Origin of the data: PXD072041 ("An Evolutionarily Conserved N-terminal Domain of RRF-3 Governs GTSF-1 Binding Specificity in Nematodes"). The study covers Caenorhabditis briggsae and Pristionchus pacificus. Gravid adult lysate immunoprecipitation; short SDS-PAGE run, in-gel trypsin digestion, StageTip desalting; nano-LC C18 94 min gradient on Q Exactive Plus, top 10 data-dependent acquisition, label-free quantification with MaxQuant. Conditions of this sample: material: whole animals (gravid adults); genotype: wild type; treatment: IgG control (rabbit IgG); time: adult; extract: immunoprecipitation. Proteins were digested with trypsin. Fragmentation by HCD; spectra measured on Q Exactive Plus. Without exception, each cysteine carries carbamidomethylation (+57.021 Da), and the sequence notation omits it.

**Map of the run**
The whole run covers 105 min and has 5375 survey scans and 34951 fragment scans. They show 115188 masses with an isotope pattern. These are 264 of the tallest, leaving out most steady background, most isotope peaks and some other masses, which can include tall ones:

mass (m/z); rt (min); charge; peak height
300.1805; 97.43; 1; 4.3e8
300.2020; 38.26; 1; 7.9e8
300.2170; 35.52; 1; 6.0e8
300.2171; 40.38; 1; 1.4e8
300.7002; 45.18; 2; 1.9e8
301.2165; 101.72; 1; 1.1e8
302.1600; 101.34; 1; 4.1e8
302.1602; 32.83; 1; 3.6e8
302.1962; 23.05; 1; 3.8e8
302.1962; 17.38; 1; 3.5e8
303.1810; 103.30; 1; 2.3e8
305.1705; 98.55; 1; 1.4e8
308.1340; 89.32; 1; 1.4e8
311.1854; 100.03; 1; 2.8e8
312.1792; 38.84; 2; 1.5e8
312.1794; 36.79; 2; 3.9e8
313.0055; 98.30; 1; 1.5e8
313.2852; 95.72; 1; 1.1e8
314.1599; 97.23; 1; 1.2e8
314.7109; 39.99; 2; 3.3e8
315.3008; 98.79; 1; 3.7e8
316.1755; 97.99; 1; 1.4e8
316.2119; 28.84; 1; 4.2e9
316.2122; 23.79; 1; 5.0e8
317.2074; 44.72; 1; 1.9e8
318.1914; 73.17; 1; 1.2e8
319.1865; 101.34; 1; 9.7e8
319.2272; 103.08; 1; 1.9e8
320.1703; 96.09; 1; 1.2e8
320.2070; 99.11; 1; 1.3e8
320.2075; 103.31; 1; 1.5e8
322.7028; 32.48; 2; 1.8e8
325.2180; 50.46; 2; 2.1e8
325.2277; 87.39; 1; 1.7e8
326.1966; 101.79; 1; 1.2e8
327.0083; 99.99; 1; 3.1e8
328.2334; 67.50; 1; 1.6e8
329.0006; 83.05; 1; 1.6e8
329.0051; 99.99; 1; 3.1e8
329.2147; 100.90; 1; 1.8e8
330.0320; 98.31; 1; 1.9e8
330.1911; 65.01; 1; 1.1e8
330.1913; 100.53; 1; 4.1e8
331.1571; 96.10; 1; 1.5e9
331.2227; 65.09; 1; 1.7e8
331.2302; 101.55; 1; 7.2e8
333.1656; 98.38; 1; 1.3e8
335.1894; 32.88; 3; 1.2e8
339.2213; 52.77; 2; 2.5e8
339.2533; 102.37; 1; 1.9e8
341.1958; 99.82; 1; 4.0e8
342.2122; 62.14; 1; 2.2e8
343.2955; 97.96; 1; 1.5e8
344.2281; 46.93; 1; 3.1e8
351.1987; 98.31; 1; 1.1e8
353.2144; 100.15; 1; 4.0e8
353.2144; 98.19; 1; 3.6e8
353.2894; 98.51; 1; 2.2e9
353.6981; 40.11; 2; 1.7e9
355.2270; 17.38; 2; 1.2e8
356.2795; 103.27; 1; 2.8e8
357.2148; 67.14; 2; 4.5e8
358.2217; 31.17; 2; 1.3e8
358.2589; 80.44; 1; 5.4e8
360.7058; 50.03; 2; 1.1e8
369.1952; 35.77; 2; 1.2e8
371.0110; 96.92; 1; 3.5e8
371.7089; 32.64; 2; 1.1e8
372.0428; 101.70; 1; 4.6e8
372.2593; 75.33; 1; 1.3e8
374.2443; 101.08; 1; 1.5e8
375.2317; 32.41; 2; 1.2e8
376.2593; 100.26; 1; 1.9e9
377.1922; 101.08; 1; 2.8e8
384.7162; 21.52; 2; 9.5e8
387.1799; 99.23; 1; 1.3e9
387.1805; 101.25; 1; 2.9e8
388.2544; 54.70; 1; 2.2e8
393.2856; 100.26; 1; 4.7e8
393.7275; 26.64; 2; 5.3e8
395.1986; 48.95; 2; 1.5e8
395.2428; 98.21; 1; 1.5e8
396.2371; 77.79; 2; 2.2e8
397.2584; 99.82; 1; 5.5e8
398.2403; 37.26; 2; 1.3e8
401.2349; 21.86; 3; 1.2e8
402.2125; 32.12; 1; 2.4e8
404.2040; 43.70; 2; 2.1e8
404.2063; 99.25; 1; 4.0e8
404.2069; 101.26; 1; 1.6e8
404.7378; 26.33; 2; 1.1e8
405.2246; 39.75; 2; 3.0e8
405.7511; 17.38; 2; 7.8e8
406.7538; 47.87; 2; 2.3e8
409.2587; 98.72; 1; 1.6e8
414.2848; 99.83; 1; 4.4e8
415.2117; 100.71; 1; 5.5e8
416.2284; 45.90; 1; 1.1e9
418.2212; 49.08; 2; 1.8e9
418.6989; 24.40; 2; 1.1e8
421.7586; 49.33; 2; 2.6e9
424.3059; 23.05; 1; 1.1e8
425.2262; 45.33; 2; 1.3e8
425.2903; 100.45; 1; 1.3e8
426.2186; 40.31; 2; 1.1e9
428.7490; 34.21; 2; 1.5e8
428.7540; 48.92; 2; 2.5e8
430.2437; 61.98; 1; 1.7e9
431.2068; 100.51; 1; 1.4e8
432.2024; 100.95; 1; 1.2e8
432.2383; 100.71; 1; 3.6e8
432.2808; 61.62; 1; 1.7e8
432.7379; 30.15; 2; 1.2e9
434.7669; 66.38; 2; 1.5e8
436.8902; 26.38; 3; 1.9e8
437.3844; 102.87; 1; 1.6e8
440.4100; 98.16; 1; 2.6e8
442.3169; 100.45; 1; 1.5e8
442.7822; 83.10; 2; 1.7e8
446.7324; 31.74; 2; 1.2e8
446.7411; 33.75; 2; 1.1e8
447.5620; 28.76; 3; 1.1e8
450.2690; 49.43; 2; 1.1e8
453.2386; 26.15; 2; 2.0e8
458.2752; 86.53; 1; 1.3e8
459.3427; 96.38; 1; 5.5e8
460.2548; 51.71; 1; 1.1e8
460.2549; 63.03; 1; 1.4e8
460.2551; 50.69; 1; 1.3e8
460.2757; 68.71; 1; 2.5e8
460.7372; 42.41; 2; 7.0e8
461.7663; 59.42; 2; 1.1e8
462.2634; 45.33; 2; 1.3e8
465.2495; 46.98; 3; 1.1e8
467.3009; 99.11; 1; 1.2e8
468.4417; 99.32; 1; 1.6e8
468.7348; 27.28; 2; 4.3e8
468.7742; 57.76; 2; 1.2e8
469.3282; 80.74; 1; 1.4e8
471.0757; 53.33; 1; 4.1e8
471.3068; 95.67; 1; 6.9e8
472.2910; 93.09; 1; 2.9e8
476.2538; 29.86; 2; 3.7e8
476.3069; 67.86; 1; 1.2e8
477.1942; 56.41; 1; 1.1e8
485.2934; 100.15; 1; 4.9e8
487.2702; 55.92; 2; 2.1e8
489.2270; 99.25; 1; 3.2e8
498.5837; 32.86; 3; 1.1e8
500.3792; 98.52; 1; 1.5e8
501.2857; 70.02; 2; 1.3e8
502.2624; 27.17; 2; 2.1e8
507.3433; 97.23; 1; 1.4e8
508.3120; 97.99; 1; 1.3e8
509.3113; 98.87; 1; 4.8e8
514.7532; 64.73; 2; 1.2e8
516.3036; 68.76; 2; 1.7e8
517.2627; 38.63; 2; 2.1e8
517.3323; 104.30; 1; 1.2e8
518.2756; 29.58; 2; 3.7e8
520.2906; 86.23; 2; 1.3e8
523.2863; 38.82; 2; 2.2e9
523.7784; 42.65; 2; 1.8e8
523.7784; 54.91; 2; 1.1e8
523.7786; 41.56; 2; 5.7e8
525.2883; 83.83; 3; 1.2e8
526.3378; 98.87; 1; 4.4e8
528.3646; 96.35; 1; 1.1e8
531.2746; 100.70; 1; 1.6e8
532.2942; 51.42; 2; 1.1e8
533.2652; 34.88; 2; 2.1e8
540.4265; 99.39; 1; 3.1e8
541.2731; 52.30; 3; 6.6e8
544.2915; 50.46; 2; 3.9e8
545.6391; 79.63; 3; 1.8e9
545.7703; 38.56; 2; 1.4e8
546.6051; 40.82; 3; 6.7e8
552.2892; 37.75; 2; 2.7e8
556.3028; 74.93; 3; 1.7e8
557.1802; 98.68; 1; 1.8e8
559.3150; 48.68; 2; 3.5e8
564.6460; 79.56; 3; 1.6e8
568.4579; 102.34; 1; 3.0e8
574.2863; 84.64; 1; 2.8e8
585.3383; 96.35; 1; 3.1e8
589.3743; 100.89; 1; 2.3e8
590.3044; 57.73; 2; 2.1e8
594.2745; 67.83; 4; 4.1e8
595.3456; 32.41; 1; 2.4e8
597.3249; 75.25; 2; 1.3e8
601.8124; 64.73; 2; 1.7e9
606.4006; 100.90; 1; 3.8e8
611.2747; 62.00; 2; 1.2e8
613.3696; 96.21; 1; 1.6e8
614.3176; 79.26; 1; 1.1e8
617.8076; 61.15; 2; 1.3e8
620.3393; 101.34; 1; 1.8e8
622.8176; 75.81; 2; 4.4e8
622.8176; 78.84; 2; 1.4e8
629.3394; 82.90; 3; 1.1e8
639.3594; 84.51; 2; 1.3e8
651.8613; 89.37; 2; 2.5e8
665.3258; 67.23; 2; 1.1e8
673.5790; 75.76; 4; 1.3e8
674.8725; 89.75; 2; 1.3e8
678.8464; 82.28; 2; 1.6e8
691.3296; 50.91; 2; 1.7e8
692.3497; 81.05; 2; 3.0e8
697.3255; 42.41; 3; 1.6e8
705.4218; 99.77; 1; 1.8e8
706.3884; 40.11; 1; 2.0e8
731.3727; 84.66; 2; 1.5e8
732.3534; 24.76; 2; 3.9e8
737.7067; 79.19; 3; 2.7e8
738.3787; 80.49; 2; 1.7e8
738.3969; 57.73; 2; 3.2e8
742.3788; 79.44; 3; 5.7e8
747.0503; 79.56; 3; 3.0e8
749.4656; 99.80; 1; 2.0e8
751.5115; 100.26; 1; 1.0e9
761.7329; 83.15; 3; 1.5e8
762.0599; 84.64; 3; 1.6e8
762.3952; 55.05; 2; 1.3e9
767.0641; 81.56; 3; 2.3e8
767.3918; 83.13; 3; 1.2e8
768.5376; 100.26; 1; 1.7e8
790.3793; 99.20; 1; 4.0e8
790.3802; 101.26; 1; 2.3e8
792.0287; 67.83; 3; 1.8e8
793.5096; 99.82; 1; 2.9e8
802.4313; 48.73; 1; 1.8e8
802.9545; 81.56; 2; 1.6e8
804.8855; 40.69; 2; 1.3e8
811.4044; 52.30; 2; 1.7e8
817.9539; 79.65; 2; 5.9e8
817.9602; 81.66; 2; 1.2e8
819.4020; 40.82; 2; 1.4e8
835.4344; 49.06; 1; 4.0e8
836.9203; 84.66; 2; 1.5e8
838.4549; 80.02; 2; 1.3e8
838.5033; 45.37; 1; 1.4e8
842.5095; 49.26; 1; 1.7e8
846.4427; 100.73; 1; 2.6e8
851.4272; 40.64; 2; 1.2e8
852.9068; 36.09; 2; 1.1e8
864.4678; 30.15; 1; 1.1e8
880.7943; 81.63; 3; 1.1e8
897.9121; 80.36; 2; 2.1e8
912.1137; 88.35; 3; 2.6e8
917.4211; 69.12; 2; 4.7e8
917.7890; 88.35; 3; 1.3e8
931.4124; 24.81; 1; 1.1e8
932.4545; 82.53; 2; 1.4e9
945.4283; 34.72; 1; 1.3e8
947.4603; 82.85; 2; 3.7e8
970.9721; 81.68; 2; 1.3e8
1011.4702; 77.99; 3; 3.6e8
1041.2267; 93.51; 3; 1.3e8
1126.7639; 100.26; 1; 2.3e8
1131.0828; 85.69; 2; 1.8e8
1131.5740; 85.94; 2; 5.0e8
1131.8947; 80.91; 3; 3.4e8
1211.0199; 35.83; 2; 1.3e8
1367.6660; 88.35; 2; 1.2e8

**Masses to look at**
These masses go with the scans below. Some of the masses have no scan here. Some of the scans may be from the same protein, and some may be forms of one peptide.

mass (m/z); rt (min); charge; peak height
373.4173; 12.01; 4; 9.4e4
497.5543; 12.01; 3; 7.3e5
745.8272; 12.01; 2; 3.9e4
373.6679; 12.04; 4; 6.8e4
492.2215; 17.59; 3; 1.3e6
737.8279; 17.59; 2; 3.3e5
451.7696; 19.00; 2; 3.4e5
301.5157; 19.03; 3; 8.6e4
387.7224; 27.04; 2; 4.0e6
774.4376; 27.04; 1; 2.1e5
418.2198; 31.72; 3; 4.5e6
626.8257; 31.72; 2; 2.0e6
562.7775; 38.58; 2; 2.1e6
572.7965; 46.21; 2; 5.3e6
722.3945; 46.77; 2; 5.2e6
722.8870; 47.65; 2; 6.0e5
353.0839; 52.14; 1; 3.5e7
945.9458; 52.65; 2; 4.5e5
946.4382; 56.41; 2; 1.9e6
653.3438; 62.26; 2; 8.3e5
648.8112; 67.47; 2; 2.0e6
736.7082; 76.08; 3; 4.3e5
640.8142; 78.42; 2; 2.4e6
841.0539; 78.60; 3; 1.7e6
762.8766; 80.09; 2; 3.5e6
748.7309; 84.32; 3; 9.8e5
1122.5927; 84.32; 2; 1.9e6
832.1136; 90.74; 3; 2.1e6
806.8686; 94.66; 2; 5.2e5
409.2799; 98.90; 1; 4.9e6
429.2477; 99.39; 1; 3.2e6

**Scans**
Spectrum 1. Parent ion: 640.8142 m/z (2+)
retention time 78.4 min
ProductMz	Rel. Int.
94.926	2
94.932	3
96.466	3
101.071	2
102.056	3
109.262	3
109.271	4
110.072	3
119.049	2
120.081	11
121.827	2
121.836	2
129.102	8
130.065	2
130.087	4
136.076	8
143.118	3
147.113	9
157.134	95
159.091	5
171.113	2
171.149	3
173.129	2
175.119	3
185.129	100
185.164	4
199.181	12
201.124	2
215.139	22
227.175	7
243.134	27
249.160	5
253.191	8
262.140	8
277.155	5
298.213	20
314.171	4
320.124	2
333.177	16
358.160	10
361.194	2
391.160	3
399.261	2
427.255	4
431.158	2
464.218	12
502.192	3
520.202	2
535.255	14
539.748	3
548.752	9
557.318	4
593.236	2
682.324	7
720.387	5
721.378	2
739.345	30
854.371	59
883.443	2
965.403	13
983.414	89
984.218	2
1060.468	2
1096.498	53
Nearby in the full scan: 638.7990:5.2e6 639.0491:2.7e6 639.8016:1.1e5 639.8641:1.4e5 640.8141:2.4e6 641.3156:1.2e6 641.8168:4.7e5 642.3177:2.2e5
Match: ALIEDGFAMADK, probability 99%
From: Staphylococcal nuclease domain-containing protein 1 (WBGene00092442, A0A2A6B5U6, Pristionchus pacificus)
Assignments: 185.129: b2 | 157.134: a2 | 983.414: y9 | 854.371: y8 | 1096.498: y10 | 739.345: y7 | 243.134: internal IE | 215.139: internal IE-CO | 298.213: b3 | 333.177: y3 | 535.255: y5 | 965.403: y9-H2O | 464.218: y4 | 199.181: internal LI-CO | 120.081: Imm-F | 358.160: internal IED | 548.752: y10 2+ | 147.113: y1 | 129.102: y1-H2O | 262.140: y2 | 682.324: y6 | 227.175: internal LI | 130.087: y1-NH3 | 427.255: b4 | 391.160: internal DGFA | 539.748: y10-H2O 2+ | 102.056: Imm-E | 320.124: internal DGF | 399.261: a4

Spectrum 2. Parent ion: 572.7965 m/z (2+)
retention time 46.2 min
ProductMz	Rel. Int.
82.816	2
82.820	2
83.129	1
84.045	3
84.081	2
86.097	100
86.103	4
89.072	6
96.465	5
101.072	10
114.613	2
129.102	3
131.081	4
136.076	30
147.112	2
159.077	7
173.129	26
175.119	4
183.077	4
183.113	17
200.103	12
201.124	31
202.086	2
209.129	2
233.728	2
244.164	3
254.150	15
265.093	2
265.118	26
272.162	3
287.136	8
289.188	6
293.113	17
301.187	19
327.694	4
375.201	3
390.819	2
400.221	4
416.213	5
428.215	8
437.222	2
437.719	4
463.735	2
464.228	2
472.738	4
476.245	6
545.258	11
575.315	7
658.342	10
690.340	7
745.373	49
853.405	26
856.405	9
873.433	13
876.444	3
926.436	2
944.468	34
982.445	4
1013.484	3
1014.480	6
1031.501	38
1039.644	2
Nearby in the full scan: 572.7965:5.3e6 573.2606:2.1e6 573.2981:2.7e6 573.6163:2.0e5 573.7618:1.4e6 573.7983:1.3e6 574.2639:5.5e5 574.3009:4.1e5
Match: ISAQSIEDGPK, probability 99%
From: Staphylococcal nuclease domain-containing protein 1 (WBGene00092442, A0A2A6B5U6, Pristionchus pacificus)
Assignments: 86.097: Imm-L/I | 745.373: y7 | 1031.501: y10 | 944.468: y9 | 201.124: b2 | 173.129: a2 | 301.187: y3 | 183.113: b2-H2O | 254.150: b3-H2O | 873.433: y8 | 200.103: internal AQ | 545.258: y5 | 658.342: y6 | 101.072: Imm-Q | 856.405: y8-NH3 | 287.136: internal SAQ | 428.215: y8-H2O 2+ | 159.077: internal SA | 1014.480: y10-NH3 | 416.213: y4 | 472.738: y9 2+ | 400.221: b4 | 131.081: internal SA-CO | 1013.484: y10-H2O | 272.162: b3 | 84.045: Imm-E-H2O | 244.164: y2 | 129.102: y1-H2O | 437.222: y8 2+ | 464.228: y9-NH3 2+ | 147.112: y1 | 463.735: y9-H2O 2+ | 84.081: Imm-K-NH3
Apparently also in the isolation window: YEYDVTEAR (2+), giving 175.119: y1 | 293.113: b2 | 375.201: y3 | 476.245: y4 | 575.315: y5 | 690.340: y6 | 853.405: y7 | 982.445: y8

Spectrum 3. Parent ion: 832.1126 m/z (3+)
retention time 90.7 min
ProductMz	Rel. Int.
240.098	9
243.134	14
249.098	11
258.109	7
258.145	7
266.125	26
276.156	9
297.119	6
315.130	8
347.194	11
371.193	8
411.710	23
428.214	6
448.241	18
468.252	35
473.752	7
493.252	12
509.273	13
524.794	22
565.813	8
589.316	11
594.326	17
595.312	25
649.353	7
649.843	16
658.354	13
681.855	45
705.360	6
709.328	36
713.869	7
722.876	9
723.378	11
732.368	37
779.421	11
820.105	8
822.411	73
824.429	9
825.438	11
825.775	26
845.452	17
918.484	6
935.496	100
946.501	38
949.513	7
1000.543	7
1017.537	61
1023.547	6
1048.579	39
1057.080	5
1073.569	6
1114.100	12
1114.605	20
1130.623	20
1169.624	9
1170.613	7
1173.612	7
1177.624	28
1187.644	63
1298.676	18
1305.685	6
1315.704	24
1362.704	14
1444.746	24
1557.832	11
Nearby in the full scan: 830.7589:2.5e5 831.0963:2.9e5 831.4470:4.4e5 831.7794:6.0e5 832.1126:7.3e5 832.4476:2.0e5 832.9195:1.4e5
Match: HQNLSELLLEQGLATLHFTAEK at M+2, probability 99%
From: Staphylococcal nuclease domain-containing protein 1 (WBGene00092442, A0A2A6B5U6, Pristionchus pacificus)
Assignments: 935.496: b8 | 822.411: b7 | 1187.644: y11 | 1017.537: y9 | 681.855: b12 2+ | 1048.579: b9 | 946.501: y8 | 732.368: y6 | 709.328: b6 | 468.252: b8 2+ | 1177.624: b10 | 266.125: b2 | 825.775: precursor-NH3 3+ | 595.312: y5 | 1315.704: y12 | 1444.746: y13 | 411.710: b7 2+ | 524.794: b9 2+ | 1130.623: y10 | 1114.605: y20 2+ isotope | 448.241: y4 | 1298.676: y12-NH3 | 845.452: y7 | 594.326: y11 2+ | 649.843: y12-NH3 2+ | 243.134: internal EL | 1362.704: b12 | 509.273: y9 2+ | 658.354: y12 2+ | 493.252: b4 | 1114.100: y20 2+ | 347.194: y3 | 825.438: precursor-H2O 3+ | 1557.832: y14 | 589.316: b10 2+ | 249.098: b2-NH3 | 779.421: y14 2+ | 723.378: y13 2+ isotope | 1169.624: y11-H2O | 722.876: y13 2+ | 240.098: internal EQ-H2O | 276.156: y2 | 371.193: internal LEQ | 565.813: y10 2+ | 315.130: internal EQG | 1173.612: b21 2+ | 258.109: internal EQ | 1170.613: y11-NH3 | 713.869: y13-H2O 2+ | 473.752: y8 2+ | 649.353: y12-H2O 2+ | 1000.543: y18 2+ | 949.513: b17 2+ | 258.145: y2-H2O | 428.214: internal LEQG | 1305.685: b11 | 1073.569: b19 2+ | 297.119: internal EQG-H2O | 1057.080: y19 2+

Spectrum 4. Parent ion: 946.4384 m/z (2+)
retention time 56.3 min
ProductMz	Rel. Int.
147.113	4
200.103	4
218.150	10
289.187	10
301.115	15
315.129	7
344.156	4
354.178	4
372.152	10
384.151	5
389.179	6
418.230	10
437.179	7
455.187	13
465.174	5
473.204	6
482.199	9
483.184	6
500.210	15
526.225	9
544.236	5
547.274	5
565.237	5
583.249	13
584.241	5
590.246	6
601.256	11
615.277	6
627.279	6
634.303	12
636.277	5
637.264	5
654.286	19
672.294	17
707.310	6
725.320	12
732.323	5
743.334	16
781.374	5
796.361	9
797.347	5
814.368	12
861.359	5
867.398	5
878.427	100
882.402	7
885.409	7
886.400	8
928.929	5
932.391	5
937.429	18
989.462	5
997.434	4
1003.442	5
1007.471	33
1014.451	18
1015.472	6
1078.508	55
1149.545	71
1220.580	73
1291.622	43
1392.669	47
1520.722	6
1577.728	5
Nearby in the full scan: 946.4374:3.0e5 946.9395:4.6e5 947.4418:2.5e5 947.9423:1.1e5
Match: AGAN(deam)GQTAAAAEPFSEEAAK, probability 98%
From: Staphylococcal nuclease domain-containing protein 1 (WBGene00092442, A0A2A6B5U6, Pristionchus pacificus)
Assignments: 878.427: y8 | 1220.580: y12 | 1149.545: y11 | 1078.508: y10 | 1392.669: y14 | 1291.622: y13 | 1007.471: y9 | 654.286: b8-H2O | 1014.451: b12 | 937.429: precursor-H2O 2+ | 672.294: b8 | 743.334: b9 | 500.210: b6 | 301.115: internal N(deam)GQ | 583.249: b7-H2O | 634.303: y6 | 814.368: b10 | 725.320: b9-H2O | 601.256: b7 | 218.150: y2 | 289.187: y3 | 372.152: b5 | 418.230: y4 | 796.361: b10-H2O | 482.199: b6-H2O | 315.129: b4 | 882.402: y18 2+ | 885.409: b11 | 590.246: internal PFSEE | 1520.722: y15 | 483.184: b6-NH3 | 797.347: b10-NH3 | 781.374: y7 | 547.274: y5 | 989.462: y9-H2O | 1577.728: y16 | 867.398: b11-H2O | 344.156: a5 | 200.103: b3 | 147.113: y1 | 997.434: b12-NH3

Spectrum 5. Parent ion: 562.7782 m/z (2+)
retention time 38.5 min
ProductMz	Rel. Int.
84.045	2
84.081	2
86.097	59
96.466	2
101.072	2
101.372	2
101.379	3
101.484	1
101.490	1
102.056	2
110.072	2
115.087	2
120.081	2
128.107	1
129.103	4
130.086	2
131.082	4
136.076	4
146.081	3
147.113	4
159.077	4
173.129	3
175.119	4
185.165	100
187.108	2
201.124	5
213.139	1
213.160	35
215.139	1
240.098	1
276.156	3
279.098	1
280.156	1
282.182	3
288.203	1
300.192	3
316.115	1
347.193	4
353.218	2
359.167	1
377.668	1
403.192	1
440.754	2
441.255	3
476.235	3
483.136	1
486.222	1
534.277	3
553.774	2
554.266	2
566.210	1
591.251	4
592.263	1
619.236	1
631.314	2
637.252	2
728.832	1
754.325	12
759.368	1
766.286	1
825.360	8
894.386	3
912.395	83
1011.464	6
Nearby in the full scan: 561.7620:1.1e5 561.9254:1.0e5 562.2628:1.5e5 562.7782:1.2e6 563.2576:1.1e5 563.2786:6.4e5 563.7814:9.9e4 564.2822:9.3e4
Match: LVSAYDEAEK, probability 99%
From: Staphylococcal nuclease domain-containing protein 1 (WBGene00092442, A0A2A6B5U6, Pristionchus pacificus)
Assignments: 185.165: a2 | 912.395: y8 | 86.097: Imm-L/I | 213.160: b2 | 754.325: y6 | 825.360: y7 | 1011.464: y9 | 159.077: internal SA | 347.193: y3 | 147.113: y1 | 131.082: internal SA-CO | 129.103: y1-H2O | 136.076: Imm-Y | 300.192: b3 | 476.235: y4 | 282.182: b3-H2O | 276.156: y2 | 894.386: y8-H2O | 84.081: Imm-K-NH3 | 187.108: internal VS | 130.086: y1-NH3 | 84.045: Imm-E-H2O | 102.056: Imm-E | 553.774: precursor-H2O 2+ | 353.218: b4-H2O | 631.314: b6-H2O | 554.266: precursor-NH3 2+ | 316.115: internal DEA | 377.668: y6 2+ | 279.098: internal YD

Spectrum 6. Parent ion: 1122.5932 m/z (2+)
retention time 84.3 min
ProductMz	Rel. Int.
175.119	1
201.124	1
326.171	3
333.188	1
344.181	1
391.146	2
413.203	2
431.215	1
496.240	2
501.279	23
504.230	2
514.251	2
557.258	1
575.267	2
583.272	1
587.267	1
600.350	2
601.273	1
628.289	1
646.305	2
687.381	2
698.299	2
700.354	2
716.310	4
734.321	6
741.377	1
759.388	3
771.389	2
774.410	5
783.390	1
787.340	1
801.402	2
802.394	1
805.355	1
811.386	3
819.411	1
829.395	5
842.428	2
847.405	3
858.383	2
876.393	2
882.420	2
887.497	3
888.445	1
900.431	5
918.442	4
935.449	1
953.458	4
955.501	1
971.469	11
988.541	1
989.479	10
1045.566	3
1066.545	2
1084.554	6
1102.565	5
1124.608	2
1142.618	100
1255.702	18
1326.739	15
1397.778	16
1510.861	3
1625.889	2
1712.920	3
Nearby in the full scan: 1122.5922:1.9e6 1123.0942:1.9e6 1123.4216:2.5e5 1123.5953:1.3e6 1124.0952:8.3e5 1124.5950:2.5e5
Match: ETISTSDIAALPGTLSSVPASAR, probability 99%
From: Staphylococcal nuclease domain-containing protein 1 (WBGene00092442, A0A2A6B5U6, Pristionchus pacificus)
Assignments: 1142.618: y12 | 501.279: y5 | 1255.702: y13 | 1397.778: y15 | 1326.739: y14 | 971.469: b10-H2O | 989.479: b10 | 734.321: b7 | 1084.554: b11-H2O | 900.431: b9-H2O | 1102.565: b11 | 829.395: b8-H2O | 774.410: y8 | 918.442: b9 | 716.310: b7-H2O | 847.405: b8 | 1510.861: y16 | 1712.920: y18 | 1045.566: y11 | 326.171: b3-H2O | 887.497: y9 | 1625.889: y17 | 687.381: y7 | 514.251: b5-H2O | 391.146: internal STSD | 600.350: y6 | 1124.608: y12-H2O | 413.203: b4-H2O | 175.119: y1 | 344.181: b3 | 333.188: y3 | 201.124: internal IS | 988.541: y10 | 431.215: b4 | 819.411: a8

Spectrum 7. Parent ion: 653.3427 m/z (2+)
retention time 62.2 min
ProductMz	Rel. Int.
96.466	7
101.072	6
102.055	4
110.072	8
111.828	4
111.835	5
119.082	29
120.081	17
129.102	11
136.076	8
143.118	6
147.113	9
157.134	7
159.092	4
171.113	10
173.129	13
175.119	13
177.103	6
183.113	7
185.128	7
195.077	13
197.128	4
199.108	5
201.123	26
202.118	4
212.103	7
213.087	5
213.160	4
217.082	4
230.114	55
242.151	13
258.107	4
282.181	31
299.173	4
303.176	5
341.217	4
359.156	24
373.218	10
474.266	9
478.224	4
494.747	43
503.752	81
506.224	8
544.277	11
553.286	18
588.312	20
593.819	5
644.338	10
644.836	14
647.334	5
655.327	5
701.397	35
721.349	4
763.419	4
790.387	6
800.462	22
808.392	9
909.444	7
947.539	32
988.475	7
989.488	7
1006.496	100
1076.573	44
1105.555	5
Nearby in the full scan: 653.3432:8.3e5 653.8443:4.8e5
Match: TQEFVINTPTR, probability 99%
From: Acyl-coenzyme A oxidase (WBGene00113322, A0A2A6BG34, Pristionchus pacificus)
Assignments: 230.114: b2 | 1076.573: y9 | 701.397: y6 | 947.539: y8 | 359.156: b3 | 800.462: y7 | 588.312: y5 | 120.081: Imm-F | 644.836: precursor-NH3 2+ | 175.119: y1 | 373.218: y3 | 644.338: precursor-H2O 2+ | 474.266: y4 | 506.224: b4 | 212.103: b2-H2O | 101.072: Imm-Q | 213.087: b2-NH3 | 593.819: y10-H2O 2+ | 102.055: Imm-E | 202.118: a2

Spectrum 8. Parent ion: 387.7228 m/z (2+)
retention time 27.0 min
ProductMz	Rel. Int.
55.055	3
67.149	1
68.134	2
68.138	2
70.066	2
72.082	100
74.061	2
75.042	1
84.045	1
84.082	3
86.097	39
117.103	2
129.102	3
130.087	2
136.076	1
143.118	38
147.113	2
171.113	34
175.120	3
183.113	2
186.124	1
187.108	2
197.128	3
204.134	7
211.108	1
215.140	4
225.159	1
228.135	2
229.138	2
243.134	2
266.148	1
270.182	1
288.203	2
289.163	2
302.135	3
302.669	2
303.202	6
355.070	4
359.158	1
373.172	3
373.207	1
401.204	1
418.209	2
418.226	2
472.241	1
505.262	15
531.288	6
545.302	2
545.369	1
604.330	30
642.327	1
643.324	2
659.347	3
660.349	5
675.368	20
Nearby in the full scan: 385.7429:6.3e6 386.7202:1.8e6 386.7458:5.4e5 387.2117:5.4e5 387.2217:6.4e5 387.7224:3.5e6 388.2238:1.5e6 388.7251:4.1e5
Match: VAVSDVGK, probability 99%
From: Staphylococcal nuclease domain-containing protein 1 (WBGene00092442, A0A2A6B5U6, Pristionchus pacificus)
Assignments: 72.082: Imm-V | 143.118: a2 | 171.113: b2 | 604.330: y6 | 675.368: y7 | 505.262: y5 | 204.134: y2 | 303.202: y3 | 302.135: internal VSD | 129.102: y1-H2O | 84.082: Imm-K-NH3 | 373.172: internal AVSD | 418.226: y4 | 187.108: y2-NH3 | 147.113: y1 | 302.669: y6 2+ | 130.087: y1-NH3 | 401.204: y4-NH3 | 186.124: y2-H2O | 359.158: internal SDVG | 472.241: b5 | 270.182: b3

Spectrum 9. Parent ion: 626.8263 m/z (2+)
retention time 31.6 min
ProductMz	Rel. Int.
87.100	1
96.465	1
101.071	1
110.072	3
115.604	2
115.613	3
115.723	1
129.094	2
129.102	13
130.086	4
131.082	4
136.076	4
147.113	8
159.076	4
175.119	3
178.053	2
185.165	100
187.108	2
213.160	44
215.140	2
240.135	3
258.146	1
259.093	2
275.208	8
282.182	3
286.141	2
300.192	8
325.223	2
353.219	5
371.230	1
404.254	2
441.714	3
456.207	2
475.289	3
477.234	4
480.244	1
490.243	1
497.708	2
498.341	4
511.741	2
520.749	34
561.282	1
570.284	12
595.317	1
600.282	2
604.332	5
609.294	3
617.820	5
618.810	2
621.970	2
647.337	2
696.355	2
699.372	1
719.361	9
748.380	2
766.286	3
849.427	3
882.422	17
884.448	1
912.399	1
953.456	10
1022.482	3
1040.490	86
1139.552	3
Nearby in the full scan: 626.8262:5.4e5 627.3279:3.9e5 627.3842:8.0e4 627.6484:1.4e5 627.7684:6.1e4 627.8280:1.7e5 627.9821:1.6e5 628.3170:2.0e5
Relative to scan 5, this peptide measures about 128.10 Da heavier. The peaks in common include scan 5's b2, b3 and y1. Shifted by that mass, divided by the ion's charge: that scan's y2 to 404.254 (y3 here), y3 to 475.289 (y4 here), y4 to 604.332 (y5 here), y6 to 882.422 (y7 here), y6 2+ to 441.714 (y7 2+ here).
Match: LVSAYDEAEKK, probability 99%
From: Staphylococcal nuclease domain-containing protein 1 (WBGene00092442, A0A2A6B5U6, Pristionchus pacificus)
Assignments: 185.165: a2 | 1040.490: y9 | 213.160: b2 | 520.749: y9 2+ | 882.422: y7 | 129.102: y1-H2O | 570.284: y10 2+ | 953.456: y8 | 719.361: y6 | 275.208: y2 | 300.192: b3 | 147.113: y1 | 617.820: precursor-H2O 2+ | 604.332: y5 | 353.219: b4-H2O | 136.076: Imm-Y | 159.076: internal SA | 477.234: y8 2+ | 131.082: internal SA-CO | 130.086: y1-NH3 | 441.714: y7 2+ | 282.182: b3-H2O | 1139.552: y10 | 240.135: internal EK-H2O | 475.289: y4 | 1022.482: y9-H2O | 404.254: y3 | 511.741: y9-H2O 2+ | 187.108: internal VS | 258.146: internal EK | 371.230: b4 | 561.282: y10-H2O 2+

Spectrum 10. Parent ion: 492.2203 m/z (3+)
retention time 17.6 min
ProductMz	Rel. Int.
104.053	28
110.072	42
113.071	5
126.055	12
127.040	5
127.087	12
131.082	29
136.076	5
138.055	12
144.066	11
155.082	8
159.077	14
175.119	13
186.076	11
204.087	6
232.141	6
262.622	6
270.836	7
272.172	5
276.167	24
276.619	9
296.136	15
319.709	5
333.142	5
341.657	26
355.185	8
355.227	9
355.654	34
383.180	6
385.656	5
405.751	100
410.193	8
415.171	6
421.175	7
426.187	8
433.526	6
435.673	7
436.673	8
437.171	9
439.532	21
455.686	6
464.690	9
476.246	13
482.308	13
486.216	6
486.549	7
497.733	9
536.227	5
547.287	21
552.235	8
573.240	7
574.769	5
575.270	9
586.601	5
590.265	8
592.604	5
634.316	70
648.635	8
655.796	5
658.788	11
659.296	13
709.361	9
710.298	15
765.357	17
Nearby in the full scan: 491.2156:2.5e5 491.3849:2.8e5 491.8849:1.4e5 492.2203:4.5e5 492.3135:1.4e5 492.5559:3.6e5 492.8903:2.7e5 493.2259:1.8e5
Match: SAHYNHMSAAETR, probability 99%
From: Staphylococcal nuclease domain-containing protein 1 (WBGene00092442, A0A2A6B5U6, Pristionchus pacificus)
Assignments: 634.316: y6 | 110.072: Imm-H | 355.654: b6 2+ | 131.082: a2 | 104.053: Imm-M | 276.167: y2 | 547.287: y5 | 439.532: y11 3+ | 765.357: y7 | 710.298: b6 | 296.136: b3 | 159.077: b2 | 175.119: y1 | 659.296: y11 2+ isotope | 476.246: y4 | 658.788: y11 2+ | 464.690: b8 2+ | 590.265: y10 2+ | 552.235: internal HYNH | 421.175: b7 2+ | 486.549: precursor-NH3 3+ | 573.240: b5 | 415.171: internal HYN | 383.180: y7 2+ | 486.216: precursor-H2O 3+ | 455.686: b8-H2O 2+ | 136.076: Imm-Y

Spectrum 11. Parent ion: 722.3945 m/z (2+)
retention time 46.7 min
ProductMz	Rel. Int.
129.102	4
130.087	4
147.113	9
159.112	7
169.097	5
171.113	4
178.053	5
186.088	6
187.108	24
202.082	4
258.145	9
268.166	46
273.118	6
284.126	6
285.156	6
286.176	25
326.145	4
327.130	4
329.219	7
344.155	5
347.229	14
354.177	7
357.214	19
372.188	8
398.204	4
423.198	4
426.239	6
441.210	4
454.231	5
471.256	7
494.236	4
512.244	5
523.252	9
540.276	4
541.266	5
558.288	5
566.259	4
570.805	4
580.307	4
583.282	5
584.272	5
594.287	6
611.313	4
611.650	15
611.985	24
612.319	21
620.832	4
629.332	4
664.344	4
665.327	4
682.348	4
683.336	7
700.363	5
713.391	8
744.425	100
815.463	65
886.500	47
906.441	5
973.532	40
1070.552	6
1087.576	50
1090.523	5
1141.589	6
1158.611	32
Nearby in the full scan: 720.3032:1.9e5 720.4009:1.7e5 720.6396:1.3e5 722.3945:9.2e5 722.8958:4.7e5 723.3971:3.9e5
Match: VSVANSAAPSNVTVK, probability 99%
From: Staphylococcal nuclease domain-containing protein 1 (WBGene00092442, A0A2A6B5U6, Pristionchus pacificus)
Assignments: 744.425: y7 | 815.463: y8 | 1087.576: y11 | 886.500: y9 | 268.166: b3-H2O | 973.532: y10 | 1158.611: y12 | 286.176: b3 | 187.108: b2 | 357.214: b4 | 347.229: y3 | 147.113: y1 | 258.145: internal SVA | 372.188: internal SVAN | 713.391: precursor-H2O 2+ | 159.112: a2 | 329.219: y3-H2O | 471.256: b5 | 683.336: b8-NH3 | 1070.552: y11-NH3 | 285.156: internal VAN | 1141.589: y12-NH3 | 273.118: internal ANS | 186.088: internal AN | 454.231: b5-NH3 | 541.266: b6-NH3 | 558.288: b6 | 344.155: internal ANSA | 700.363: b8 | 169.097: b2-H2O | 611.313: b7-H2O | 540.276: b6-H2O | 570.805: y12-H2O 2+ | 682.348: b8-H2O | 202.082: internal NS | 171.113: internal VA | 130.087: y1-NH3 | 664.344: y14-NH3 2+ | 129.102: y1-H2O | 398.204: internal PSNV | 620.832: y13-NH3 2+

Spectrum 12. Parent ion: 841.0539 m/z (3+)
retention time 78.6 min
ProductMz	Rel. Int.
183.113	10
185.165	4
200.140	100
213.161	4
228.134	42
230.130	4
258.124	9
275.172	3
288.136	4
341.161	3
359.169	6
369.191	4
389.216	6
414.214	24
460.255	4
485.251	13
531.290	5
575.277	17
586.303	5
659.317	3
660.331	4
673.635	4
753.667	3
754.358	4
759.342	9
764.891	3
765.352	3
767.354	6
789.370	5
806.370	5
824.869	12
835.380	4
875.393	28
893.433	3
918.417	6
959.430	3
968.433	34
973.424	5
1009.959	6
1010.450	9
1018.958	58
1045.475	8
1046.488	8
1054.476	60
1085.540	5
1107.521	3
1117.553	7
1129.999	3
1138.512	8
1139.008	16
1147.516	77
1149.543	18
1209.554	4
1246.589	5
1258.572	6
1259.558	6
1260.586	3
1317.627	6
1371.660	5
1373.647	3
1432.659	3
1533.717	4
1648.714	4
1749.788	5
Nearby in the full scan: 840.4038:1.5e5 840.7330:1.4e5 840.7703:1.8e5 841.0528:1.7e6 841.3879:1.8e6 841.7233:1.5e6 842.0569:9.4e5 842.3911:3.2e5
Match: NIWATWTDTDAEAKEEEAANQK, probability 99%
From: Staphylococcal nuclease domain-containing protein 1 (WBGene00092442, A0A2A6B5U6, Pristionchus pacificus)
Assignments: 200.140: a2 | 1147.516: y20 2+ | 1054.476: y19 2+ | 1018.958: y18 2+ | 228.134: b2 | 968.433: y17 2+ | 875.393: y16 2+ | 414.214: b3 | 1139.008: y20-NH3 2+ | 485.251: b4 | 824.869: y15 2+ | 258.124: internal WA | 1010.450: y18-NH3 2+ | 1045.475: y19-H2O 2+ | 1138.512: y20-H2O 2+ | 1117.553: y10 | 1317.627: y12 | 1009.959: y18-H2O 2+ | 918.417: y8 | 389.216: y3 | 767.354: y14 2+ | 531.290: y5 | 1246.589: y11 | 1749.788: y16 | 789.370: y7 | 586.303: b5 | 288.136: internal TW | 230.130: internal WA-CO | 660.331: y6 | 1533.717: y14 | 835.380: precursor-NH3 3+ | 460.255: y4 | 275.172: y2 | 659.317: y12 2+ | 959.430: y17-H2O 2+ | 1432.659: y13

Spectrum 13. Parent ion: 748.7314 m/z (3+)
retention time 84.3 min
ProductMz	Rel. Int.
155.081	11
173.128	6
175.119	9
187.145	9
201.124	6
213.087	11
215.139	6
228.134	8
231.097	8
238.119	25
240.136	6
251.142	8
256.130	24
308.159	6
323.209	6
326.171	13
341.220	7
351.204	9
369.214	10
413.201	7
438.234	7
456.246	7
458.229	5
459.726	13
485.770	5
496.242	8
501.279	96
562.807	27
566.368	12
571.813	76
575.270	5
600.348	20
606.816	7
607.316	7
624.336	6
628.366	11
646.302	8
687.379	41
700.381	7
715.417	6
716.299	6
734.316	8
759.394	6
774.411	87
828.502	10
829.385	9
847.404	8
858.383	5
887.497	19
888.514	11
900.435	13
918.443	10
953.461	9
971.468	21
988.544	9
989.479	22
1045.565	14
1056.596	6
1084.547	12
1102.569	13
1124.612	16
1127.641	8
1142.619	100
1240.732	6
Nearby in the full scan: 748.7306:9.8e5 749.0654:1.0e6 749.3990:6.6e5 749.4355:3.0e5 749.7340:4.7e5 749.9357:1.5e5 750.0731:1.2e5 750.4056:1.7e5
The same neutral mass as scan 6, at another charge and at about the same time. The peaks in common include that scan's y5, y6, y7, y8, y9, y10, y11 and y12.
Match: ETISTSDIAALPGTLSSVPASAR, probability 99%
From: Staphylococcal nuclease domain-containing protein 1 (WBGene00092442, A0A2A6B5U6, Pristionchus pacificus)
Assignments: 1142.619: y12 | 501.279: y5 | 774.411: y8 | 571.813: y12 2+ | 687.379: y7 | 562.807: y12-H2O 2+ | 238.119: internal PGT-H2O | 256.130: internal PGT | 989.479: b10 | 971.468: b10-H2O | 600.348: y6 | 887.497: y9 | 1124.612: y12-H2O | 1045.565: y11 | 900.435: b9-H2O | 1102.569: b11 | 326.171: b3-H2O | 1084.547: b11-H2O | 213.087: b2-H2O | 155.081: internal PG | 369.214: internal LPGT | 918.443: b9 | 187.145: internal TI-CO | 988.544: y10 | 175.119: y1 | 231.097: b2 | 734.316: b7 | 251.142: y5 2+ | 847.404: b8 | 456.246: internal PGTLS | 413.201: b4-H2O | 201.124: internal IS | 173.128: internal IS-CO | 215.139: internal TI | 485.770: y10-H2O 2+

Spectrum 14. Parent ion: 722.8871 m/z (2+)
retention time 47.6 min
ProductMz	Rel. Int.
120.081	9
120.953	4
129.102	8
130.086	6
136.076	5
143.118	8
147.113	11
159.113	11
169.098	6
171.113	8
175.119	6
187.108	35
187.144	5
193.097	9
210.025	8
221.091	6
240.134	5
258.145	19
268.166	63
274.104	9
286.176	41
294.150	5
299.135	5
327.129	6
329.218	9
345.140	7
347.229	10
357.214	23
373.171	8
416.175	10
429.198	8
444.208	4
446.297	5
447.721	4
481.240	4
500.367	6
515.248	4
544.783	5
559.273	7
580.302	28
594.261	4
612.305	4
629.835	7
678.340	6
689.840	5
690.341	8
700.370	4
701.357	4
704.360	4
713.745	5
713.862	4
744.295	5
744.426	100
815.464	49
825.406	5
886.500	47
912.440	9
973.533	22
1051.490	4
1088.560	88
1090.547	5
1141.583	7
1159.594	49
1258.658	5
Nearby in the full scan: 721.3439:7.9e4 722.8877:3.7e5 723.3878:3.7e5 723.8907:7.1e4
Against scan 11, this peptide measures about 0.99 Da heavier. Recurring here: that scan's b3, b4, y1, y3, y7, y8, y9 and y10. Moved by the same mass: scan 11's b6 to 559.273, y11 to 1088.560, y12 to 1159.594.
Match: VSVAN(deam)SAAPSNVTVK, probability 99%
From: Staphylococcal nuclease domain-containing protein 1 (WBGene00092442, A0A2A6B5U6, Pristionchus pacificus)
Assignments: 744.426: y7 | 1088.560: y11 | 268.166: b3-H2O | 815.464: y8 | 1159.594: y12 | 886.500: y9 | 286.176: b3 | 187.108: b2 | 580.302: y12 2+ | 357.214: b4 | 973.533: y10 | 258.145: internal SVA | 159.113: a2 | 147.113: y1 | 347.229: y3 | 329.218: y3-H2O | 274.104: internal AN(deam)S | 143.118: internal VA-CO | 129.102: y1-H2O | 171.113: internal VA | 373.171: internal SVAN(deam) | 559.273: b6 | 1141.583: y12-H2O | 629.835: y13 2+ | 345.140: internal AN(deam)SA | 169.098: b2-H2O | 130.086: y1-NH3 | 544.783: y11 2+ | 299.135: internal PSN | 1258.658: y13 | 446.297: y4 | 240.134: internal AAP | 612.305: b7-H2O

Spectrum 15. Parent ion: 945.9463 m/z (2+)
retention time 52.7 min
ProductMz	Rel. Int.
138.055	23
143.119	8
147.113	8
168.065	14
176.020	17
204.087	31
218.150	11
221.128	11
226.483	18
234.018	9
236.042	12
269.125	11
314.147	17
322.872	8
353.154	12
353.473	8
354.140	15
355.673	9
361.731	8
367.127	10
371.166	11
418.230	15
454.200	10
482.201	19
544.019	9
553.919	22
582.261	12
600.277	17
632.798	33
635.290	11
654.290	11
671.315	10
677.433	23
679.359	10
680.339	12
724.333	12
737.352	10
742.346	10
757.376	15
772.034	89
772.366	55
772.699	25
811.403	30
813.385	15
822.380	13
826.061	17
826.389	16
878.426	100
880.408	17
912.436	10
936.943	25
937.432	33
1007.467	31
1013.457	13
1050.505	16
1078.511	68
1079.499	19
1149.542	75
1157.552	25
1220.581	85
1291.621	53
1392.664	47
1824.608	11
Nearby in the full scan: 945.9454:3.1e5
Compared with scan 4, the neutral mass is about 0.98 Da lighter. Shared peaks include scan 4's y4, y8, y9, y10, y11, y12, y13 and y14. Shifted by that mass: that scan's b4 to 314.147, b5 to 371.166, b7 to 600.277, b8 to 671.315, b9 to 742.346.
Match: AGANGQTAAAAEPFSEEAAK, probability 99%
From: Staphylococcal nuclease domain-containing protein 1 (WBGene00092442, A0A2A6B5U6, Pristionchus pacificus)
Assignments: 878.426: y8 | 1220.581: y12 | 1149.542: y11 | 1078.511: y10 | 1291.621: y13 | 1392.664: y14 | 937.432: precursor-NH3 2+ | 1007.467: y9 | 936.943: precursor-H2O 2+ | 482.201: b6-NH3 | 600.277: b7 | 314.147: b4 | 418.230: y4 | 813.385: b10 | 354.140: b5-NH3 | 1013.457: b12 | 724.333: b9-H2O | 582.261: b7-H2O | 353.154: b5-H2O | 218.150: y2 | 371.166: b5 | 654.290: b8-NH3 | 671.315: b8 | 742.346: b9 | 147.113: y1

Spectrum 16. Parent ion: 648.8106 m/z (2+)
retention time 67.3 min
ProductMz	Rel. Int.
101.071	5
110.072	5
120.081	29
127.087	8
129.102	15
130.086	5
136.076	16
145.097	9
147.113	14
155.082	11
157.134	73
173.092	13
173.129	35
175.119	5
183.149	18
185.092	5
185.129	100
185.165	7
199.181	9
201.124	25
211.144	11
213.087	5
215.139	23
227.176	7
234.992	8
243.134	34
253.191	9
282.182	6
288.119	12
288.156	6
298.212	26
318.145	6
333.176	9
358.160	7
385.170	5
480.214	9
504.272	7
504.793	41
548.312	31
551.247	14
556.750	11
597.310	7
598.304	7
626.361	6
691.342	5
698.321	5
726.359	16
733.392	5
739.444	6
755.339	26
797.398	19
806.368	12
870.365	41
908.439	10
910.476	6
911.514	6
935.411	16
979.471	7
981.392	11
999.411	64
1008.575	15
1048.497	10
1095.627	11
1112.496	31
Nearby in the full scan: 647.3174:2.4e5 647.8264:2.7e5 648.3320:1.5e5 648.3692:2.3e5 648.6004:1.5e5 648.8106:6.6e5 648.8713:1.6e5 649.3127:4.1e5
Relative to scan 1, this peptide measures about 15.99 Da heavier. Shared peaks include scan 1's b2, b3, y1 and y3. Shifted by that mass: scan 1's y4 to 480.214, y5 to 551.247, y6 to 698.321, y7 to 755.339, y8 to 870.365.
Match: ALIEDGFAM(ox)ADK, probability 99%
From: Staphylococcal nuclease domain-containing protein 1 (WBGene00092442, A0A2A6B5U6, Pristionchus pacificus)
Assignments: 185.129: b2 | 157.134: a2 | 999.411: y9 | 870.365: y8 | 243.134: internal IE | 1112.496: y10 | 120.081: Imm-F | 298.212: b3 | 755.339: y7 | 215.139: internal IE-CO | 935.411: y9-CH4SO | 129.102: y1-H2O | 551.247: y5 | 147.113: y1 | 806.368: y8-CH4SO | 556.750: y10 2+ | 981.392: y9-H2O | 1048.497: y10-CH4SO | 480.214: y4 | 333.176: y3 | 199.181: internal LI-CO | 358.160: internal IED | 227.176: internal LI | 691.342: y7-CH4SO | 130.086: y1-NH3 | 698.321: y6

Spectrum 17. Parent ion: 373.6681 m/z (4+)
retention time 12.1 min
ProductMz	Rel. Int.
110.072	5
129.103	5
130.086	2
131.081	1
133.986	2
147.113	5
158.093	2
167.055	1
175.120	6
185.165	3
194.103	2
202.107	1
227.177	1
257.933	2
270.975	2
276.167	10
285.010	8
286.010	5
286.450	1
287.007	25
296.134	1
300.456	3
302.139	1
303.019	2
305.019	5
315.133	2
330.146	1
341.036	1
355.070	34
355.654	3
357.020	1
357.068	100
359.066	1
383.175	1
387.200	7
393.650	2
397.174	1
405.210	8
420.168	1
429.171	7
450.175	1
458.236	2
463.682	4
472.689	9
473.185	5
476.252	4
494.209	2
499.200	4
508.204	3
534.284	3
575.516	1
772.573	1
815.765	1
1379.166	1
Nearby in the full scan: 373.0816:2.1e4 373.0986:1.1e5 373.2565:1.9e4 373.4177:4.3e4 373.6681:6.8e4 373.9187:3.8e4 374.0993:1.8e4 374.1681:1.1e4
Match: SAHYNHM(ox)SAAETR at M+1, probability 99%
From: Staphylococcal nuclease domain-containing protein 1 (WBGene00092442, A0A2A6B5U6, Pristionchus pacificus)
Assignments: 276.167: y2 | 472.689: b8 2+ | 405.210: y3 | 387.200: y3-H2O | 429.171: b7 2+ | 175.120: y1 | 110.072: Imm-H | 463.682: b8-H2O 2+ | 476.252: y4 | 499.200: b9-H2O 2+ | 355.654: b6 2+ | 508.204: b9 2+ | 158.093: y1-NH3 | 194.103: y3-H2O 2+ | 458.236: y4-H2O | 296.134: b3 | 286.450: b7 3+ | 131.081: a2 | 420.168: b7-H2O 2+

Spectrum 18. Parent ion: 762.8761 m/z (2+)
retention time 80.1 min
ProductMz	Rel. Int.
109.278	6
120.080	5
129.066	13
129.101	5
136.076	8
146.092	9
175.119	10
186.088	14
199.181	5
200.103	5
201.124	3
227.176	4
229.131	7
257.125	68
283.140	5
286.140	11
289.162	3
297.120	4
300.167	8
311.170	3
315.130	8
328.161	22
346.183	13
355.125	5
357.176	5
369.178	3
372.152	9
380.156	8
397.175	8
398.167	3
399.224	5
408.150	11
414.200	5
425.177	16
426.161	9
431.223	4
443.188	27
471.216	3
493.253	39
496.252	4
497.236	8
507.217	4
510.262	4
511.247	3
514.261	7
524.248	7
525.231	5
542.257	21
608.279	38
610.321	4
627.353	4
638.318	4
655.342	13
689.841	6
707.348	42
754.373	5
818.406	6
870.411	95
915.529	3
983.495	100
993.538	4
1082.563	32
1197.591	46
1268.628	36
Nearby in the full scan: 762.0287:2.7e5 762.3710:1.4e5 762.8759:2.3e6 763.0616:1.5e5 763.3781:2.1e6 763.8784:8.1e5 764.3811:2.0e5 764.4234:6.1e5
Match: AGQADVLYVDFGNR, probability 99%
From: Staphylococcal nuclease domain-containing protein 1 (WBGene00092442, A0A2A6B5U6, Pristionchus pacificus)
Assignments: 983.495: y8 | 870.411: y7 | 257.125: b3 | 1197.591: y10 | 707.348: y6 | 493.253: y4 | 608.279: y5 | 1268.628: y11 | 1082.563: y9 | 443.188: b5 | 328.161: b4 | 542.257: b6 | 425.177: b5-H2O | 186.088: internal GQ | 655.342: b7 | 129.066: b2 | 346.183: y3 | 286.140: internal ADV | 175.119: y1 | 372.152: internal GQAD | 426.161: b5-NH3 | 315.130: internal QAD | 300.167: a4 | 136.076: Imm-Y | 514.261: a6 | 524.248: b6-H2O | 229.131: a3 | 689.841: y12-H2O 2+ | 818.406: b8 | 200.103: internal QA | 525.231: b6-NH3 | 414.200: internal QADV | 399.224: internal ADVL | 120.080: Imm-F | 638.318: b7-NH3 | 289.162: y2

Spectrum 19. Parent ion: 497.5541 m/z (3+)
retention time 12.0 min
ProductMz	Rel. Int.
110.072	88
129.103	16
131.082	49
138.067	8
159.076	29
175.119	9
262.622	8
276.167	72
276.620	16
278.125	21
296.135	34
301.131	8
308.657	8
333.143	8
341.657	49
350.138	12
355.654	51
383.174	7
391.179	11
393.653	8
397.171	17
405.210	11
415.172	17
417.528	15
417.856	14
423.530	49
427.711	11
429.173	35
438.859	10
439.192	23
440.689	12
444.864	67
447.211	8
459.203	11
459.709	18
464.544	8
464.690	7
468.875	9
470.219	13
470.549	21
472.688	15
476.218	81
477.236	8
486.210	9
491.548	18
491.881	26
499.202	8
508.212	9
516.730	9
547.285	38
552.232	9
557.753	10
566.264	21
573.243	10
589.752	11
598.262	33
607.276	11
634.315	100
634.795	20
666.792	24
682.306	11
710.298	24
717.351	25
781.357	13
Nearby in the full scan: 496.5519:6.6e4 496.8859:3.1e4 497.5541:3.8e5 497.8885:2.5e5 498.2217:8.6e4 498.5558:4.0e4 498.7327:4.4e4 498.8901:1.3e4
Against scan 10, this peptide measures about 16.00 Da heavier. Recurring here: scan 10's b3, b5, b6, b6 2+, y1, y2, y5 and y6. Shifted by that mass, divided by the ion's charge: that scan's b7 2+ to 429.173, b8 2+ to 472.688, y7 to 781.357, y7 2+ to 391.179, y10 2+ to 598.262.
Match: SAHYNHM(ox)SAAETR, probability 99%
From: Staphylococcal nuclease domain-containing protein 1 (WBGene00092442, A0A2A6B5U6, Pristionchus pacificus)
Assignments: 634.315: y6 | 110.072: Imm-H | 476.218: precursor-CH4SO 3+ | 276.167: y2 | 444.864: y11 3+ | 355.654: b6 2+ | 131.082: a2 | 547.285: y5 | 429.173: b7 2+ | 296.135: b3 | 598.262: y10 2+ | 159.076: b2 | 491.881: precursor-NH3 3+ | 717.351: y7-CH4SO | 666.792: y11 2+ | 710.298: b6 | 278.125: b3-H2O | 566.264: y10-CH4SO 2+ | 634.795: y11-CH4SO 2+ | 459.709: y8 2+ | 491.548: precursor-H2O 3+ | 415.172: internal HYN | 472.688: b8 2+ | 781.357: y7 | 459.203: b4 | 589.752: y10-NH3 2+ | 682.306: a6 | 391.179: y7 2+ | 427.711: y8-CH4SO 2+ | 405.210: y3 | 573.243: b5 | 175.119: y1 | 516.730: y9 2+ | 552.232: internal HYNH | 486.210: internal AHYN | 308.657: y6-H2O 2+ | 499.202: b9-H2O 2+ | 301.131: internal HY

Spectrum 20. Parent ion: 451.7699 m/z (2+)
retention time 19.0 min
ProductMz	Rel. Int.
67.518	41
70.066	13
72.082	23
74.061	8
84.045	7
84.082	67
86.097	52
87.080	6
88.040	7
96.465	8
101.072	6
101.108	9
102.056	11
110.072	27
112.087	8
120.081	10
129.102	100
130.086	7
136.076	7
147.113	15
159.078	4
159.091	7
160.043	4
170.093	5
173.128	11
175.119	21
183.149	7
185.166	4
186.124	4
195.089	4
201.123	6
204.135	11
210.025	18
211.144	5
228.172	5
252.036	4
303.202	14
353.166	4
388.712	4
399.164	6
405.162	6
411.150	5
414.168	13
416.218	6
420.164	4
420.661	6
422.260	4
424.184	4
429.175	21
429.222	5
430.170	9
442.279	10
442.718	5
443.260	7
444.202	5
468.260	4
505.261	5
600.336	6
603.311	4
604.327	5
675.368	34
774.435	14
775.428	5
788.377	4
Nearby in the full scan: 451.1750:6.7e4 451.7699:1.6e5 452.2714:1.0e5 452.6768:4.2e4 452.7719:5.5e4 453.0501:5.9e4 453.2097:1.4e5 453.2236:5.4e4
Against scan 8, this peptide measures about 128.09 Da heavier. Recurring here: scan 8's y1, y2, y3, y5, y6 and y7. Moved by the same mass: scan 8's b5 to 600.336 (b6 here).
Match: KVAVSDVGK, probability 99%
From: Staphylococcal nuclease domain-containing protein 1 (WBGene00092442, A0A2A6B5U6, Pristionchus pacificus)
Assignments: 129.102: y1-H2O | 84.082: Imm-K-NH3 | 675.368: y7 | 72.082: Imm-V | 147.113: y1 | 774.435: y8 | 303.202: y3 | 204.135: y2 | 101.108: a1 | 88.040: Imm-D | 130.086: y1-NH3 | 443.260: precursor-NH3 2+ | 600.336: b6 | 505.261: y5 | 228.172: b2 | 604.327: y6 | 211.144: b2-NH3 | 186.124: y2-H2O

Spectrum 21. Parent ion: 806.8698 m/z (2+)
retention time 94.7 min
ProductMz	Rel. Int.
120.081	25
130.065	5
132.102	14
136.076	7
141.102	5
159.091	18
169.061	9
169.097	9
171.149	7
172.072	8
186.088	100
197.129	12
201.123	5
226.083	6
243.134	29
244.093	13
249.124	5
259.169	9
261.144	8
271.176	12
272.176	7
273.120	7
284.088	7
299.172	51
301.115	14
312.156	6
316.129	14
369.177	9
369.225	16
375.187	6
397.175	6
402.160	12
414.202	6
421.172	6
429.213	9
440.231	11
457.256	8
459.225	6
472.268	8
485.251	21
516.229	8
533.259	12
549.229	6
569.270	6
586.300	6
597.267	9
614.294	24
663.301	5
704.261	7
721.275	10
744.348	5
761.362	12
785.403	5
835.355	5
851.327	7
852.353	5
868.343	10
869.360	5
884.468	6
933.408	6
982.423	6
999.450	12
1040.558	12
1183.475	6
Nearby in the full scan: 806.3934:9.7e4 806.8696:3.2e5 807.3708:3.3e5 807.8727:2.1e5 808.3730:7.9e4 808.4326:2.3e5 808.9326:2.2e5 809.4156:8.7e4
Match: ANIWEFGDFTGNEI, probability 99%
From: Staphylococcal nuclease domain-containing protein 1 (WBGene00092442, A0A2A6B5U6, Pristionchus pacificus)
Assignments: 186.088: b2 | 299.172: b3 | 243.134: y2-H2O | 120.081: Imm-F | 614.294: b5 | 485.251: b4 | 159.091: Imm-W | 316.129: internal WE | 132.102: y1 | 301.115: internal GNE | 244.093: internal NE | 271.176: a3 | 402.160: internal TGNE | 761.362: b6 | 533.259: y5 | 999.450: y9 | 429.213: internal IWE | 597.267: b5-NH3 | 169.061: b2-NH3 | 172.072: internal GN | 457.256: a4 | 261.144: y2 | 516.229: y5-NH3 | 273.120: internal TGN | 586.300: a5 | 375.187: y3 | 421.172: internal GDFT | 226.083: internal NE-H2O | 933.408: b8 | 982.423: y9-NH3 | 414.202: y4-H2O | 249.124: internal FT | 663.301: y6-NH3 | 835.355: y8-NH3

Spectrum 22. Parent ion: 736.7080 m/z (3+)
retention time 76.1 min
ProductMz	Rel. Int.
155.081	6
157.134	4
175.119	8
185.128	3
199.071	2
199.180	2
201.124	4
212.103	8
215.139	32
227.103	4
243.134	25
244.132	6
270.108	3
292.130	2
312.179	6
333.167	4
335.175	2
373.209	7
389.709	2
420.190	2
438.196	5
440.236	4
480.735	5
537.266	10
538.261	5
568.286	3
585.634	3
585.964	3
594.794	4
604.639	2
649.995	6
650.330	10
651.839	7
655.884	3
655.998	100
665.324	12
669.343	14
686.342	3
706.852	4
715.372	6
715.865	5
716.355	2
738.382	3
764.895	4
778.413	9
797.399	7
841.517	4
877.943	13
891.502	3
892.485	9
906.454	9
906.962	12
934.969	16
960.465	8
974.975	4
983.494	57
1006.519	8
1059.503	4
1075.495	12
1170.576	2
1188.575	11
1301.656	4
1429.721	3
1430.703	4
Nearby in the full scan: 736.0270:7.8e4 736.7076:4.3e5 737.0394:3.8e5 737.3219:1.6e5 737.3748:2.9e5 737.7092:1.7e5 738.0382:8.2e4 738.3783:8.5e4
Match: IEPGGPEVQILDYQTQQHR, probability 99%
From: Acyl-coenzyme A oxidase (WBGene00113322, A0A2A6BG34, Pristionchus pacificus)
Assignments: 655.998: y17 3+ | 983.494: y17 2+ | 215.139: a2 | 243.134: b2 | 934.969: y16 2+ | 669.343: y5 | 877.943: y14 2+ | 1075.495: y8 | 906.962: y15 2+ isotope | 1188.575: y9 | 537.266: internal PGGPEV | 906.454: y15 2+ | 960.465: y7 | 175.119: y1 | 212.103: internal PGG | 797.399: y6 | 312.179: y2 | 155.081: internal PG | 438.196: internal PGGPE | 480.735: y7 2+ | 1301.656: y10 | 594.794: y9 2+ | 974.975: y17-NH3 2+ | 764.895: y12 2+ | 227.103: internal EP | 440.236: y3 | 706.852: y11-NH3 2+ | 1429.721: y11 | 1170.576: y9-H2O | 292.130: internal YQ | 335.175: y5 2+

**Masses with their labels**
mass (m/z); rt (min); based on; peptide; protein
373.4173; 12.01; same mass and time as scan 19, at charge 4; SAHYNHM(ox)SAAETR; Staphylococcal nuclease domain-containing protein 1 (A0A2A6B5U6)
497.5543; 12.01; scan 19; SAHYNHM(ox)SAAETR; Staphylococcal nuclease domain-containing protein 1 (A0A2A6B5U6)
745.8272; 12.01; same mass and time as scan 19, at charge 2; SAHYNHM(ox)SAAETR; Staphylococcal nuclease domain-containing protein 1 (A0A2A6B5U6)
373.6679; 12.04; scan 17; SAHYNHM(ox)SAAETR at M+1; Staphylococcal nuclease domain-containing protein 1 (A0A2A6B5U6)
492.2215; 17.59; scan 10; SAHYNHMSAAETR; Staphylococcal nuclease domain-containing protein 1 (A0A2A6B5U6)
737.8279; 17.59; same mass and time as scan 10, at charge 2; SAHYNHMSAAETR; Staphylococcal nuclease domain-containing protein 1 (A0A2A6B5U6)
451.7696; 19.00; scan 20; KVAVSDVGK; Staphylococcal nuclease domain-containing protein 1 (A0A2A6B5U6)
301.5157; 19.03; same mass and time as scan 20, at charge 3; KVAVSDVGK; Staphylococcal nuclease domain-containing protein 1 (A0A2A6B5U6)
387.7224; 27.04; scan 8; VAVSDVGK; Staphylococcal nuclease domain-containing protein 1 (A0A2A6B5U6)
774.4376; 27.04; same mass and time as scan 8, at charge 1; VAVSDVGK; Staphylococcal nuclease domain-containing protein 1 (A0A2A6B5U6)
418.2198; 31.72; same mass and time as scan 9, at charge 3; LVSAYDEAEKK; Staphylococcal nuclease domain-containing protein 1 (A0A2A6B5U6)
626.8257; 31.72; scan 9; LVSAYDEAEKK; Staphylococcal nuclease domain-containing protein 1 (A0A2A6B5U6)
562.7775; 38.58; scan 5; LVSAYDEAEK; Staphylococcal nuclease domain-containing protein 1 (A0A2A6B5U6)
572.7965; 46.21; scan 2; ISAQSIEDGPK; Staphylococcal nuclease domain-containing protein 1 (A0A2A6B5U6)
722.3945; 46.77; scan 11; VSVANSAAPSNVTVK; Staphylococcal nuclease domain-containing protein 1 (A0A2A6B5U6)
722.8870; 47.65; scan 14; VSVAN(deam)SAAPSNVTVK; Staphylococcal nuclease domain-containing protein 1 (A0A2A6B5U6)
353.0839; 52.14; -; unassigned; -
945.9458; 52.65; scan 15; AGANGQTAAAAEPFSEEAAK; Staphylococcal nuclease domain-containing protein 1 (A0A2A6B5U6)
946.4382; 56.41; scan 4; AGAN(deam)GQTAAAAEPFSEEAAK; Staphylococcal nuclease domain-containing protein 1 (A0A2A6B5U6)
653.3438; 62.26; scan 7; TQEFVINTPTR; Acyl-coenzyme A oxidase (A0A2A6BG34)
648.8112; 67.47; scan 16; ALIEDGFAM(ox)ADK; Staphylococcal nuclease domain-containing protein 1 (A0A2A6B5U6)
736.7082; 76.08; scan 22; IEPGGPEVQILDYQTQQHR; Acyl-coenzyme A oxidase (A0A2A6BG34)
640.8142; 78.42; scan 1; ALIEDGFAMADK; Staphylococcal nuclease domain-containing protein 1 (A0A2A6B5U6)
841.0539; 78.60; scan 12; NIWATWTDTDAEAKEEEAANQK; Staphylococcal nuclease domain-containing protein 1 (A0A2A6B5U6)
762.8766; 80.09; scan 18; AGQADVLYVDFGNR; Staphylococcal nuclease domain-containing protein 1 (A0A2A6B5U6)
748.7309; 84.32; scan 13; ETISTSDIAALPGTLSSVPASAR; Staphylococcal nuclease domain-containing protein 1 (A0A2A6B5U6)
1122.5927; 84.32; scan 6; ETISTSDIAALPGTLSSVPASAR; Staphylococcal nuclease domain-containing protein 1 (A0A2A6B5U6)
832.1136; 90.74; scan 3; HQNLSELLLEQGLATLHFTAEK at M+2; Staphylococcal nuclease domain-containing protein 1 (A0A2A6B5U6)
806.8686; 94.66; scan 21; ANIWEFGDFTGNEI; Staphylococcal nuclease domain-containing protein 1 (A0A2A6B5U6)
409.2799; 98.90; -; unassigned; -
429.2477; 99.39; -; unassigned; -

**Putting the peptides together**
- Scans 1, 2, 3, 4, 5, 6, 8, 9, 10, 11, 12, 13, 14, 15, 16, 17, 18, 19, 20 and 21: 14 peptides of Staphylococcal nuclease domain-containing protein 1 (WBGene00092442, A0A2A6B5U6, Pristionchus pacificus). These scans cover residues 1080-1099, 1137-1171, 1178-1199, 1208-1216, 1223-1233, 1243-1257, 1282-1318, 1381-1392, 1401-1411 and 1417-1430 of its 1430 residues.
- Scans 7 and 22: 2 peptides of Acyl-coenzyme A oxidase (WBGene00113322, A0A2A6BG34, Pristionchus pacificus). These scans cover residues 171-181 and 323-341 of its 686 residues.